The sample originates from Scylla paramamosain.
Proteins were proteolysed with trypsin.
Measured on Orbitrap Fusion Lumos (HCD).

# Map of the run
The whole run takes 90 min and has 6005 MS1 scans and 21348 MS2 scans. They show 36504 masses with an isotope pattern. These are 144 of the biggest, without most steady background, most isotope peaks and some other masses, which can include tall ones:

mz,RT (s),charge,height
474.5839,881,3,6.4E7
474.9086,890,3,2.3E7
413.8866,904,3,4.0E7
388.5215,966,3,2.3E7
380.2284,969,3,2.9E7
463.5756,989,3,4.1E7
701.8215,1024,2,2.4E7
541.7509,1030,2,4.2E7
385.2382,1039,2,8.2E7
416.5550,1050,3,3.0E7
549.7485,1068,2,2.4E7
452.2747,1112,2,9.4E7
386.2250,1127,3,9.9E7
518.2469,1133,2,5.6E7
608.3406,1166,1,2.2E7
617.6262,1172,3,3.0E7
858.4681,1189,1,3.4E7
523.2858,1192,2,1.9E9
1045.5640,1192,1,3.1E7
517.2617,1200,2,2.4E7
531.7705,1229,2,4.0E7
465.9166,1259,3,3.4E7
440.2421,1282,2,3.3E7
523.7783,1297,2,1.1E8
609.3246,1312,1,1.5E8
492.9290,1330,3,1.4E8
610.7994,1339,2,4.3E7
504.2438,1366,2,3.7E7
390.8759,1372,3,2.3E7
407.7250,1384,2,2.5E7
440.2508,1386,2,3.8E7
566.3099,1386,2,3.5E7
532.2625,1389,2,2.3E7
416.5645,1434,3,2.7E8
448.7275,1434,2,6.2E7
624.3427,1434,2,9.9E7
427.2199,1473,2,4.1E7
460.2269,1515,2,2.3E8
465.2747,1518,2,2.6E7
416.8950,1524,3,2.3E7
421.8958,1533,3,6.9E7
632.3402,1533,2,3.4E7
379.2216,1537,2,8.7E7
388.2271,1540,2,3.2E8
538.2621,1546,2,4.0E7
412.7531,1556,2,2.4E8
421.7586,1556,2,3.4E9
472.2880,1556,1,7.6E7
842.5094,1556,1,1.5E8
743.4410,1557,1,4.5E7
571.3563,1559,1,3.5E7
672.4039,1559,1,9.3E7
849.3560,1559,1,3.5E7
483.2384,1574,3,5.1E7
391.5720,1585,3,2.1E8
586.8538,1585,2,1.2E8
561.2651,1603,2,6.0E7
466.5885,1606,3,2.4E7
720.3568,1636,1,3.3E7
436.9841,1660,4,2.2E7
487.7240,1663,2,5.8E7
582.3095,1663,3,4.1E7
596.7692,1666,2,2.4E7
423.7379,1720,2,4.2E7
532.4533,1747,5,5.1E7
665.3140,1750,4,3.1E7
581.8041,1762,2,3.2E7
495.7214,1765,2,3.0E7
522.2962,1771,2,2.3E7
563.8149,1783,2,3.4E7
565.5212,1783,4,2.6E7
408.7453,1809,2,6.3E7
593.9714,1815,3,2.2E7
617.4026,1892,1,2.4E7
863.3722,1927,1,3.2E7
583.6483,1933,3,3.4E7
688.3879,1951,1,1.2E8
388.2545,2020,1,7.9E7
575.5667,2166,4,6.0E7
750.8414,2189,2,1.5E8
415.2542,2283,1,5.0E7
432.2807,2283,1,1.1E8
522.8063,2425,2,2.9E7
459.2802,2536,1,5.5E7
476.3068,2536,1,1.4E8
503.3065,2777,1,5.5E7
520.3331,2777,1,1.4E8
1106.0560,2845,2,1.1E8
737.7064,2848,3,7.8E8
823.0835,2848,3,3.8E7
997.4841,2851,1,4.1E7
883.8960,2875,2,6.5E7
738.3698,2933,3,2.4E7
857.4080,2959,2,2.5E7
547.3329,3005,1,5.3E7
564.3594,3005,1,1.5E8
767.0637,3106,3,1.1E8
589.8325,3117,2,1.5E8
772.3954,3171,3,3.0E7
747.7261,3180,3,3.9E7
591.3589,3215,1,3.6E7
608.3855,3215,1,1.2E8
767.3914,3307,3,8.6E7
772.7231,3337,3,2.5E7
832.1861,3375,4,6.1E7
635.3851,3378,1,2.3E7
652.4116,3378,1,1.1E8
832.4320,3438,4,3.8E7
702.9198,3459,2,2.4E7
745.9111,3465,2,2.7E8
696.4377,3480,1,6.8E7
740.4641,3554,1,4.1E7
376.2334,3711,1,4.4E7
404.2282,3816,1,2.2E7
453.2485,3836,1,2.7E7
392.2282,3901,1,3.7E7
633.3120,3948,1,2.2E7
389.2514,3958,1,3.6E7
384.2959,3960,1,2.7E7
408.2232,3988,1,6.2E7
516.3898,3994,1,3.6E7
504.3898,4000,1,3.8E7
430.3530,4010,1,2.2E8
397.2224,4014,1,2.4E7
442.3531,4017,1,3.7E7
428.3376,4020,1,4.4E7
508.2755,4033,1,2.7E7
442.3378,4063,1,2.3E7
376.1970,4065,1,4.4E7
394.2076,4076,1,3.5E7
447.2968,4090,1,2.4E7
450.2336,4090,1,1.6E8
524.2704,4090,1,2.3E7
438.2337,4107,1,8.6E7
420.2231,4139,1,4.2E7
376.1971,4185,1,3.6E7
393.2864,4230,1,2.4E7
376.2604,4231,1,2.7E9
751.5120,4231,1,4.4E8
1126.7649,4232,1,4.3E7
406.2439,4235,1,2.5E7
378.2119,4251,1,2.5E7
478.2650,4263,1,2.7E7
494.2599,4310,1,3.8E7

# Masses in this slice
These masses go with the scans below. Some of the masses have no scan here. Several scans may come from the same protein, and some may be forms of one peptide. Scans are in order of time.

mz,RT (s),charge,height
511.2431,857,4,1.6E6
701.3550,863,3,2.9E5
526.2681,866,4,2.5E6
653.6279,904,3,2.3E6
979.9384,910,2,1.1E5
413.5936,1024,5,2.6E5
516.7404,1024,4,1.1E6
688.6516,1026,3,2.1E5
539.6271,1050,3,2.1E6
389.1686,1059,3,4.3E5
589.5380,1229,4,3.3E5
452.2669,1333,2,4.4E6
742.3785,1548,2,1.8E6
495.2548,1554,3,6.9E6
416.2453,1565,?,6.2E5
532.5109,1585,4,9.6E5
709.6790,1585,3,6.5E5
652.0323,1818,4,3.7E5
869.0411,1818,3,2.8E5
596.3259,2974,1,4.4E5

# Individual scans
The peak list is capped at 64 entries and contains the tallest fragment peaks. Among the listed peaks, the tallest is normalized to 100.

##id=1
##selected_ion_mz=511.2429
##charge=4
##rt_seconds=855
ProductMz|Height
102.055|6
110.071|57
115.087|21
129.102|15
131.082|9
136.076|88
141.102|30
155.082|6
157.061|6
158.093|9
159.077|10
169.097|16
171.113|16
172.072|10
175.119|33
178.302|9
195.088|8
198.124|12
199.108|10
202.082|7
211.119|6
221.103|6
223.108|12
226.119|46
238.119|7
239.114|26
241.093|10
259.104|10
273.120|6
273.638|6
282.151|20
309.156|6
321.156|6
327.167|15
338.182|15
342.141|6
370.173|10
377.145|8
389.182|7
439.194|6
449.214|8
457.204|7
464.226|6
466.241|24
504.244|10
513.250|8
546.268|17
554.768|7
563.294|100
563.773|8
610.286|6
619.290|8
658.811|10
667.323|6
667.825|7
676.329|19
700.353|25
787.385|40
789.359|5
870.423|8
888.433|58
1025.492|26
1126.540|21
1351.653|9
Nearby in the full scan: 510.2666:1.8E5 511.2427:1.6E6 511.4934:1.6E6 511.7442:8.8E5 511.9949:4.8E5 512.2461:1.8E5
Best hit: APTGNSYPQTHTSHPQYR, probability 0.99
Annotation: H immonium 110.071; int(TG-CO) 131.082; Y immonium 136.076; a2 141.102; y1-NH3 158.093; int(TG) 159.077; b2 169.097; int(PT-CO) 171.113; int(GN) 172.072; y1 175.119; int(PQ-CO) 198.124; int(PT) 199.108; int(NS) 202.082; int(TH-CO) 211.119; int(TH-H2O) 221.103; int(PQ) 226.119; int(TH) 239.114; int(GNS-H2O) 241.093; int(GNS) 259.104; int(TGN) 273.120; y4-NH3^2 273.638; y4^2 282.151; b4-H2O 309.156; y2-NH3 321.156; b4 327.167; y2 338.182; int(PTGN) 370.173; int(YPQ) 389.182; y3-NH3 449.214; int(PTGNS) 457.204; int(PQTH) 464.226; y3 466.241; y8-H2O^2 504.244; y8^2 513.250; y4-NH3 546.268; y9-H2O^2 554.768; y4 563.294; y9^2 563.773; y11-H2O^2 667.323; y11-H2O^2 M+1 667.825; y11^2 676.329; y5 700.353; y6 787.385; y7-H2O 870.423; y7 888.433; y8 1025.492; y9 1126.540; y11 1351.653

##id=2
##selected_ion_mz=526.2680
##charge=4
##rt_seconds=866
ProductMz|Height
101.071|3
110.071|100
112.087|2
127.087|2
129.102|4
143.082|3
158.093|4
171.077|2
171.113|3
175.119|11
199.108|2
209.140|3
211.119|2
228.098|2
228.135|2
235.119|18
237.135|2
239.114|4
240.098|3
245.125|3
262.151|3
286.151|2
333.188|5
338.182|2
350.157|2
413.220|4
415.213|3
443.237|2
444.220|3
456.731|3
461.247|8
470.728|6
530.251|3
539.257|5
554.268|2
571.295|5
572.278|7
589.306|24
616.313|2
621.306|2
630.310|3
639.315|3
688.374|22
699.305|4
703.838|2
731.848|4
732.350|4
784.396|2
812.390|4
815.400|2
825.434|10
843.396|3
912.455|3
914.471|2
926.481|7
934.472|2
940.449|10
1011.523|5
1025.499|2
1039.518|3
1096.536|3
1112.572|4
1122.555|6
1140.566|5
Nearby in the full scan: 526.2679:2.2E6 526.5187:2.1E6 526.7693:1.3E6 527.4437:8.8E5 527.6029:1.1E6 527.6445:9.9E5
Best hit: HPTNDRDLQVTHVQQASR, probability 0.99
Annotation: Q immonium 101.071; H immonium 110.071; R-NH3 immonium 112.087; y1-NH3 158.093; int(PT-CO) 171.113; y1 175.119; int(PT) 199.108; int(HV-CO) 209.140; int(TH-CO) 211.119; int(QV) 228.135; b2 235.119; int(HV) 237.135; int(TH) 239.114; y2-NH3 245.125; y2 262.151; y5-H2O^2 286.151; y3 333.188; int(VTH) 338.182; y7^2 413.220; y4-H2O 443.237; y4-NH3 444.220; y4 461.247; b9-H2O^2 530.251; b9^2 539.257; y5-H2O 571.295; y5-NH3 572.278; y5 589.306; b11-H2O^2 630.310; b11^2 639.315; y6 688.374; int(PTNDRD) 699.305; y7 825.434; y8 926.481; y16^2 934.472

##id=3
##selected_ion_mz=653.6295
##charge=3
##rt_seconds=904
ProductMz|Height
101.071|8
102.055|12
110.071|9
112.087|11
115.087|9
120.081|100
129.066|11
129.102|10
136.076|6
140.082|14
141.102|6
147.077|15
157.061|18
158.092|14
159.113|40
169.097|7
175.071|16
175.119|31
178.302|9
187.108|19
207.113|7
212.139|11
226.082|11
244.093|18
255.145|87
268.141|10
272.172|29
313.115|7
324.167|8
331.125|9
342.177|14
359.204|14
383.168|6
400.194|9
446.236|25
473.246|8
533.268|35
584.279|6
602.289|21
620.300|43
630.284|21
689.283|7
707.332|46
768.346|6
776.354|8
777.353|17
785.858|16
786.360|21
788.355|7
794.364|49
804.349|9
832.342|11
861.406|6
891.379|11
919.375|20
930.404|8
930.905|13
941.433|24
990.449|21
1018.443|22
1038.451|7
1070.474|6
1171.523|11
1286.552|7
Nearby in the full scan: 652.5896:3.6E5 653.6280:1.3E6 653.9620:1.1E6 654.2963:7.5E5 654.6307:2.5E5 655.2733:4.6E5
Best hit: VSSDQRDTEFSSSSSSPR, probability 0.99
Annotation: Q immonium 101.071; E immonium 102.055; R-NH3 immonium 112.087; F immonium 120.081; int(SS-CO) 147.077; int(SS-H2O) 157.061; y1-NH3 158.092; a2 159.113; b2-H2O 169.097; int(SS) 175.071; y1 175.119; b2 187.108; int(DQ) 244.093; y2-NH3 255.145; y2 272.172; int(SDQ-H2O) 313.115; int(SDQ) 331.125; y3-NH3 342.177; y3 359.204; int(DQR) 400.194; y4 446.236; y5 533.268; y6-H2O 602.289; y6 620.300; y7 707.332; y8-H2O 776.354; y14^2 785.858; y14^2 M+1 786.360; b7 788.355; y8 794.364; y17^2 930.404; y17^2 M+1 930.905; y9 941.433; a9 990.449; b9 1018.443; y10 1070.474; y11 1171.523; y12 1286.552

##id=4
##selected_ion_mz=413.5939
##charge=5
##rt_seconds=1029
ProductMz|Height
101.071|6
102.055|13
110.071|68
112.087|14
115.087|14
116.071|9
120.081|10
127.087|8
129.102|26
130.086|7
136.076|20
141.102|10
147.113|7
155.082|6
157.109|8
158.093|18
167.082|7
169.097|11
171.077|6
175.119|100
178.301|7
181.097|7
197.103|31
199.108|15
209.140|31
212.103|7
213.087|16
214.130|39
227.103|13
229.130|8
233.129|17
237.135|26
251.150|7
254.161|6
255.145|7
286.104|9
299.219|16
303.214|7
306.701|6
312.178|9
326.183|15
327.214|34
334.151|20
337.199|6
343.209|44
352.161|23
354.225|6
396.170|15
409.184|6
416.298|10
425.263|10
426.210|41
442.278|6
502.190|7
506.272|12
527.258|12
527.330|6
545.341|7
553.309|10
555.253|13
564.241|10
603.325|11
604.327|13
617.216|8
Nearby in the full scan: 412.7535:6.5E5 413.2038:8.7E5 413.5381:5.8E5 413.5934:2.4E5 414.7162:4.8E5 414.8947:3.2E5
Best hit: GRLPEPEEDDRDDDLHR, probability 0.90
Annotation: E immonium 102.055; H immonium 110.071; R-NH3 immonium 112.087; y1-H2O 157.109; y1-NH3 158.093; y1 175.119; b2-NH3 197.103; b2 214.130; a3 299.219; y2 312.178; b3 327.214; y3 425.263; int(DDRD) 502.190; b5 553.309
Apparently also in the isolation window: HVDPDAPYPAR, 3+, precursor 413.20. Ions: b2 237.135; y3 343.209; b3 352.161; y4 506.272; b5 564.241; y5 603.325

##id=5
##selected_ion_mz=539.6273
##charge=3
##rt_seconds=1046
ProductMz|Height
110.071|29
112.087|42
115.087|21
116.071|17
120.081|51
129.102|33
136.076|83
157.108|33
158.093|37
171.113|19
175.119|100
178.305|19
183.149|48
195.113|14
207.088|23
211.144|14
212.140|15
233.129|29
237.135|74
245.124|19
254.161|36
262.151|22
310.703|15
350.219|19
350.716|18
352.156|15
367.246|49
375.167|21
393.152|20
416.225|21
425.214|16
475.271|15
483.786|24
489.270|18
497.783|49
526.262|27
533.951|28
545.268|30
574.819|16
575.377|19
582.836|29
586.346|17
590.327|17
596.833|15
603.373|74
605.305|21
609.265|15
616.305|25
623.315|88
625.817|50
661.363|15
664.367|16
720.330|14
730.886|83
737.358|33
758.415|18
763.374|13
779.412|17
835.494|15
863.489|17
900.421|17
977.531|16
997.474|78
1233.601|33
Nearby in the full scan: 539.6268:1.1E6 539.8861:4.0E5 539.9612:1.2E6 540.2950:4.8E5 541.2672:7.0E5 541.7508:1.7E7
Best hit: RPIPRPYNPTYSR, probability 0.99
Annotation: R-NH3 immonium 112.087; Y immonium 136.076; y1-H2O 157.108; y1-NH3 158.093; y1 175.119; int(PI-CO) 183.149; int(PI) 211.144; b2-NH3 237.135; y2-NH3 245.124; b2 254.161; y2 262.151; b5^2 310.703; b3-NH3 350.219; b6-NH3^2 350.716; b3 367.246; int(PYN) 375.167; y3 425.214; b8-NH3^2 489.270; b8^2 497.783; y4 526.262; precursor-NH3^3 533.951; b10^2 596.833; b5-NH3 603.373; y5-H2O 605.305; y5 623.315; y10^2 625.817; y6-NH3 720.330; y12^2 730.886; y6 737.358; b7-NH3 863.489; y7 900.421; b8-NH3 977.531; y8 997.474; y10-NH3 1233.601

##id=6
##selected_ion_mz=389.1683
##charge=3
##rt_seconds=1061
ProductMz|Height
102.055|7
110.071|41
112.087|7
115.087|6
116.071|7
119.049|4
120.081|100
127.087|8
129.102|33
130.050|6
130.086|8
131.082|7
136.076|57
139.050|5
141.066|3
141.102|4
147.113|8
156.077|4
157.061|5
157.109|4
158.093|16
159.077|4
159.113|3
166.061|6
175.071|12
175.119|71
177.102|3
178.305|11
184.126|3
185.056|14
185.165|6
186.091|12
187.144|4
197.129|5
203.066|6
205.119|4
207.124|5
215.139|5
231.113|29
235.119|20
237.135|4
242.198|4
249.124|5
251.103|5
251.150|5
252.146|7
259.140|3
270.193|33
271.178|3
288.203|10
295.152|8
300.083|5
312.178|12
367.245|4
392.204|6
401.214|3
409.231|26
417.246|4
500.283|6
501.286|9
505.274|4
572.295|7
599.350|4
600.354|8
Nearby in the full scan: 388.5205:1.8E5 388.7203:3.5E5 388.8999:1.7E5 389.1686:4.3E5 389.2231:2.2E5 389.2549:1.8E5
Best hit: EFDSDYPHR, probability 0.50
Annotation: a1 102.055; H immonium 110.071; R-NH3 immonium 112.087; F immonium 120.081; Y immonium 136.076; y1-H2O 157.109; y1-NH3 158.093; int(DS-CO) 175.071; y1 175.119; int(DS-H2O) 185.056; int(DS) 203.066; y3^2 205.119; int(PH-CO) 207.124; int(PH) 235.119; a2 249.124; y2-NH3 295.152; y2 312.178; y3-NH3 392.204; y3 409.231; y4 572.295

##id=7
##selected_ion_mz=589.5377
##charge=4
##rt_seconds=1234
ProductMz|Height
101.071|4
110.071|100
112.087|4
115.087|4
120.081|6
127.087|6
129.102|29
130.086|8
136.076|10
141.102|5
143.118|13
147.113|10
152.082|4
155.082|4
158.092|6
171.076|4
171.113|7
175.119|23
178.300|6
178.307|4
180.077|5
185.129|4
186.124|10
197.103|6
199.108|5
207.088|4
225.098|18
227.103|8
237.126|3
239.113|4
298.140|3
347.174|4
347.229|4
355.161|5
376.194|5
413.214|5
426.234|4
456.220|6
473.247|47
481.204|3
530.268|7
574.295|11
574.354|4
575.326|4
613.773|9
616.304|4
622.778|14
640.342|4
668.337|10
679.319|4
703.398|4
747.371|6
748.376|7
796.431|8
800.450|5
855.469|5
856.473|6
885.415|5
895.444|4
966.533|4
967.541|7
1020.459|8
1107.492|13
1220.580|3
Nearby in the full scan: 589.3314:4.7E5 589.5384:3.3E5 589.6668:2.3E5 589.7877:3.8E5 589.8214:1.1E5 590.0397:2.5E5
Best hit: HSSTSESRVGTDLLSSHTPGSGR, probability 0.90
Annotation: H immonium 110.071; R-NH3 immonium 112.087; int(PG-CO) 127.087; int(PG) 155.082; y1-NH3 158.092; y1 175.119; a2 197.103; int(TP) 199.108; b2-H2O 207.088; b2 225.098; y5^2 237.126; int(HT) 239.113; y7-H2O^2 347.174; y4 376.194; y5-NH3 456.220; y5 473.247; y6 574.295; b12-H2O^2 613.773; b12^2 622.778; b13^2 679.319; y9 885.415
Apparently also in the isolation window: AVPRDEIGKPEAGVTVK, 3+, precursor 589.33. Ions: y1 147.113; b2 171.113; y3 347.229; y6 574.354; b6 668.337; y7 703.398; y8 800.450; b9 966.533

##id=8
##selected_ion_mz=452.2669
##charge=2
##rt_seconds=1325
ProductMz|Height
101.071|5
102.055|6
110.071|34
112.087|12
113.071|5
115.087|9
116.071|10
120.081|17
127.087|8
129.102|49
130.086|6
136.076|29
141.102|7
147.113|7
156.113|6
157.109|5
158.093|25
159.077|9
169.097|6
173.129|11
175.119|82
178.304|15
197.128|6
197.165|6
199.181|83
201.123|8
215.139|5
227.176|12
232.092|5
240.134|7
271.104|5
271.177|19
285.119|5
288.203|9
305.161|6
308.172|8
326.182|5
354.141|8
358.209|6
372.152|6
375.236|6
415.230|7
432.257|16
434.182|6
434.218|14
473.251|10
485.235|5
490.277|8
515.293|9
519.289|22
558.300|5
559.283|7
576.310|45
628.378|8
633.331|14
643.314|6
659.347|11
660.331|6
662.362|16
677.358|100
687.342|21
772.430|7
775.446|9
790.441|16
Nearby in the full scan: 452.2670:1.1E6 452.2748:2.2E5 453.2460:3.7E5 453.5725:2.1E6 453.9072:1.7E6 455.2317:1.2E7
Best hit: LLTGSGSLR, probability 0.99
Annotation: R-NH3 immonium 112.087; y1-H2O 157.109; y1-NH3 158.093; int(TG) 159.077; int(SL-CO) 173.129; y1 175.119; int(LT-H2O) 197.128; a2 199.181; int(SL) 201.123; int(LT) 215.139; b2 227.176; int(SGS) 232.092; y2-NH3 271.177; y2 288.203; y3-NH3 358.209; y3 375.236; y4-NH3 415.230; y4 432.257; y5 519.289; y6-H2O 558.300; y6-NH3 559.283; y6 576.310; y7-H2O 659.347; y7-NH3 660.331; y7 677.358; y8-H2O 772.430; y8 790.441

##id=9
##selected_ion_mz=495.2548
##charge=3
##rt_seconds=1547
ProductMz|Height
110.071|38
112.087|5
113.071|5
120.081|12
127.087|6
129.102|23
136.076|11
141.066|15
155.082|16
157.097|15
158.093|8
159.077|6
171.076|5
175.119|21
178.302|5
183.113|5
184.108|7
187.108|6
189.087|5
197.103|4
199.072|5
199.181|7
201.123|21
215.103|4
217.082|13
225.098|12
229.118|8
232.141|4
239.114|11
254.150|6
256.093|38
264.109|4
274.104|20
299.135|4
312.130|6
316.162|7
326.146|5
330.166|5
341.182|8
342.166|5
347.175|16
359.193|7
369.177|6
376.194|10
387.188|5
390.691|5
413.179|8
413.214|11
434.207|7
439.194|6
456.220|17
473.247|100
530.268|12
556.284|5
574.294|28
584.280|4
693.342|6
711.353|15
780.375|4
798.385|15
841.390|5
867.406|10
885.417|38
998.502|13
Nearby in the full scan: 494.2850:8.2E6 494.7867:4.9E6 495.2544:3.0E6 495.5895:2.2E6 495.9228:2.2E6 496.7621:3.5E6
Relative to scan 7, the neutral mass is about 871.38 Da lighter. The peaks in common include scan 7's y1, y4, y5, y6 and y9.
Best hit: VGTDLLSSHTPGSGR, probability 0.99
Annotation: H immonium 110.071; R-NH3 immonium 112.087; int(PG-CO) 127.087; a2 129.102; int(GT-H2O) 141.066; int(PG) 155.082; b2 157.097; y1-NH3 158.093; int(GT) 159.077; y1 175.119; int(LS-H2O) 183.113; int(TD-CO) 189.087; int(SH-CO) 197.103; int(TD-H2O) 199.072; int(LS) 201.123; int(TD) 217.082; int(SH) 225.098; int(DL) 229.118; y2 232.141; int(HT) 239.114; int(GTD-H2O) 256.093; int(GTD) 274.104; int(PGSG) 299.135; int(SSH) 312.130; int(SHT) 326.146; int(TDL) 330.166; y7-H2O^2 347.175; y4 376.194; int(GTDL) 387.188; y8-H2O^2 390.691; int(SSHT) 413.179; y9-H2O^2 434.207; y5-NH3 456.220; y5 473.247; y6-H2O 556.284; y6 574.294; y7-H2O 693.342; y7 711.353; y8-H2O 780.375; y8 798.385; y9-H2O 867.406; y9 885.417; y10 998.502

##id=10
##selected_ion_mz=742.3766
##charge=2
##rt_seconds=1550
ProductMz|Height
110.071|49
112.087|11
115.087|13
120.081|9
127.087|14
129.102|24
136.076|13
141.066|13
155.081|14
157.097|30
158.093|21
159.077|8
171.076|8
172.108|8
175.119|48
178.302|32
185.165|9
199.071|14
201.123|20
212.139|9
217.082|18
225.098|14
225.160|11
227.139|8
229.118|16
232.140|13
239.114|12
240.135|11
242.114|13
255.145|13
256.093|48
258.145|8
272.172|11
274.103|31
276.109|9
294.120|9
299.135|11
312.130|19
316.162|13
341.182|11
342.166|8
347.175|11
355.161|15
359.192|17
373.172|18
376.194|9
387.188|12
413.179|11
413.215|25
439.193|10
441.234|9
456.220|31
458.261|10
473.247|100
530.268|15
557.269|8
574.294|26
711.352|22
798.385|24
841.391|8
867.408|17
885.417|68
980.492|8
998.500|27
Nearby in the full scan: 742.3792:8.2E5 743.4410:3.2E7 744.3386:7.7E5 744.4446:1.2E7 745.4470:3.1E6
Same neutral mass as scan 9, in a different charge state and at about the same time. Recurring here: scan 9's y2, y4, y5, y6, y7, y8, y9 and y10.
Best hit: VGTDLLSSHTPGSGR, probability 0.99
Annotation: H immonium 110.071; R-NH3 immonium 112.087; int(PG-CO) 127.087; a2 129.102; int(GT-H2O) 141.066; int(PG) 155.081; b2 157.097; y1-NH3 158.093; int(GT) 159.077; y1 175.119; int(TD-H2O) 199.071; int(LS) 201.123; int(TD) 217.082; int(SH) 225.098; int(DL) 229.118; y2 232.140; int(HT) 239.114; b3-H2O 240.135; int(PGS) 242.114; int(GTD-H2O) 256.093; b3 258.145; int(GTD) 274.103; int(SSH-H2O) 294.120; int(PGSG) 299.135; int(SSH) 312.130; y7-H2O^2 347.175; b4-H2O 355.161; b4 373.172; y4 376.194; int(GTDL) 387.188; int(SSHT) 413.179; y5-NH3 456.220; y5 473.247; y6-NH3 557.269; y6 574.294; y7 711.352; y8 798.385; y9-H2O 867.408; y9 885.417; y10-H2O 980.492; y10 998.500

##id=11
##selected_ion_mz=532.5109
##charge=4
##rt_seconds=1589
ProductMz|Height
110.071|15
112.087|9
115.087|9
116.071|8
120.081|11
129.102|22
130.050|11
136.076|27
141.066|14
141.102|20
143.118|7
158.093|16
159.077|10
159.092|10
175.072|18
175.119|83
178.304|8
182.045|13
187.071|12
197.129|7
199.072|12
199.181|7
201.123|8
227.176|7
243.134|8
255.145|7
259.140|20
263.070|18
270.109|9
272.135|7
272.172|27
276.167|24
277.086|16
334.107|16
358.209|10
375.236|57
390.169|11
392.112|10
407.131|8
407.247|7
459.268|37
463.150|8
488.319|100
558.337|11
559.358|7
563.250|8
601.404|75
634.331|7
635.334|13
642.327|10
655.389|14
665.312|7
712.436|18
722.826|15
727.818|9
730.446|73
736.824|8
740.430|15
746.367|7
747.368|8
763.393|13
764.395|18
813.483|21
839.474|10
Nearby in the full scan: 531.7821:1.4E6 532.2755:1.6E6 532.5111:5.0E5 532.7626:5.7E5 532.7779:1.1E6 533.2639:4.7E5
Best hit: DSSTDRGSYRYPSPVGINR, probability 0.90
Annotation: R-NH3 immonium 112.087; Y immonium 136.076; y1-NH3 158.093; a2 175.072; y1 175.119; y2-NH3 272.135; y4 459.268; y5 558.337; b10^2 563.250; y17^3 642.327; y6 655.389; b13-H2O^2 727.818; b13^2 736.824; y8 839.474
Apparently also in the isolation window: ADM[Oxidation]ELIVTR, 2+, precursor 532.28. Ions: b2 187.071; y2 276.167; b3 334.107; y3 375.236; b4 463.150; y4 488.319; y5 601.404; y6 730.446

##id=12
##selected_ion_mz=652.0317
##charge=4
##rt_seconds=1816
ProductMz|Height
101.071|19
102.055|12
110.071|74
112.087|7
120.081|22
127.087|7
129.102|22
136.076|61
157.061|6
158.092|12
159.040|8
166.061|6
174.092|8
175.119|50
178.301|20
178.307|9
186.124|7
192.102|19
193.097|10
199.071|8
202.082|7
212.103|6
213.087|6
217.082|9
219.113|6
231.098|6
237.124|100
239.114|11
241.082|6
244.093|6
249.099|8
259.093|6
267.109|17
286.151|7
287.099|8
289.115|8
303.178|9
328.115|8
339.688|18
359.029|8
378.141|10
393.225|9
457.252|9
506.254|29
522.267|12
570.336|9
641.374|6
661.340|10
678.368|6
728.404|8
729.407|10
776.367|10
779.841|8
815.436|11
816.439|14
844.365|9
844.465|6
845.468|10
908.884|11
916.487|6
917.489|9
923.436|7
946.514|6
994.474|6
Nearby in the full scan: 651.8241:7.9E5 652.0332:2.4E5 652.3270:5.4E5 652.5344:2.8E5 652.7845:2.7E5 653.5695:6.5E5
Best hit: TYSSNVHEESEESDAFDREFAR, probability 0.90
Annotation: E immonium 102.055; H immonium 110.071; R-NH3 immonium 112.087; F immonium 120.081; Y immonium 136.076; y1-NH3 158.092; y1 175.119; int(ES-H2O) 199.071; int(SN) 202.082; int(ES) 217.082; int(AF) 219.113; int(EE-CO) 231.098; a2 237.124; int(HE-CO) 239.114; int(EE-H2O) 241.082; int(HE-H2O) 249.099; int(EE) 259.093; int(HE) 267.109; int(RE) 286.151; int(SSN) 289.115; y5^2 339.688; y3 393.225; y8^2 506.254; y4 522.267; y5-NH3 661.340; y5 678.368; y6-NH3 776.367; y13^2 779.841; y14^2 844.365; y15^2 908.884; y7-NH3 923.436; y8-NH3 994.474

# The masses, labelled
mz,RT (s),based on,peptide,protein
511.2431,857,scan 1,APTGNSYPQTHTSHPQYR,EGF-like domain-containing protein (A0AAW0TPR6)
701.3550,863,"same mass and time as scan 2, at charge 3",HPTNDRDLQVTHVQQASR,EGF-like domain-containing protein (A0AAW0TPR6)
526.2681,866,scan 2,HPTNDRDLQVTHVQQASR,EGF-like domain-containing protein (A0AAW0TPR6)
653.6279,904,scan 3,VSSDQRDTEFSSSSSSPR,EGF-like domain-containing protein (A0AAW0TPR6)
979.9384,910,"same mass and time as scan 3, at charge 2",VSSDQRDTEFSSSSSSPR,EGF-like domain-containing protein (A0AAW0TPR6)
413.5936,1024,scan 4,GRLPEPEEDDRDDDLHR,EGF-like domain-containing protein (A0AAW0TPR6)
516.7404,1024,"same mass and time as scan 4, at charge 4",GRLPEPEEDDRDDDLHR,EGF-like domain-containing protein (A0AAW0TPR6)
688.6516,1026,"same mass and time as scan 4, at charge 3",GRLPEPEEDDRDDDLHR,EGF-like domain-containing protein (A0AAW0TPR6)
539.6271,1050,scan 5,RPIPRPYNPTYSR,EGF-like domain-containing protein (A0AAW0TPR6)
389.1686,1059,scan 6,EFDSDYPHR (uncertain),"EGF-like domain-containing protein (A0AAW0TPR6), if the peptide is right"
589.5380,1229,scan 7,HSSTSESRVGTDLLSSHTPGSGR,EGF-like domain-containing protein (A0AAW0TPR6)
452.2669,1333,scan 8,LLTGSGSLR,EGF-like domain-containing protein (A0AAW0TPR6)
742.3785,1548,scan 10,VGTDLLSSHTPGSGR,EGF-like domain-containing protein (A0AAW0TPR6)
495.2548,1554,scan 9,VGTDLLSSHTPGSGR,EGF-like domain-containing protein (A0AAW0TPR6)
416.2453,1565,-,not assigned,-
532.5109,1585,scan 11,DSSTDRGSYRYPSPVGINR,EGF-like domain-containing protein (A0AAW0TPR6)
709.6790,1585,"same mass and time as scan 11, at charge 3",DSSTDRGSYRYPSPVGINR,EGF-like domain-containing protein (A0AAW0TPR6)
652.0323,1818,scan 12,TYSSNVHEESEESDAFDREFAR,EGF-like domain-containing protein (A0AAW0TPR6)
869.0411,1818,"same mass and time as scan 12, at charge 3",TYSSNVHEESEESDAFDREFAR,EGF-like domain-containing protein (A0AAW0TPR6)
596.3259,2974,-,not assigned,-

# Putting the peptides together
- Scans 1, 2, 3, 4, 5, 7, 8, 9, 10, 11 and 12: 10 peptides of EGF-like domain-containing protein (O3P69_020382, A0AAW0TPR6). These scans cover residues 148-166, 171-192, 325-373, 454-471, 585-601, 1016-1038 and 1050-1058 of its 1316 residues. Scan 6 may belong here too.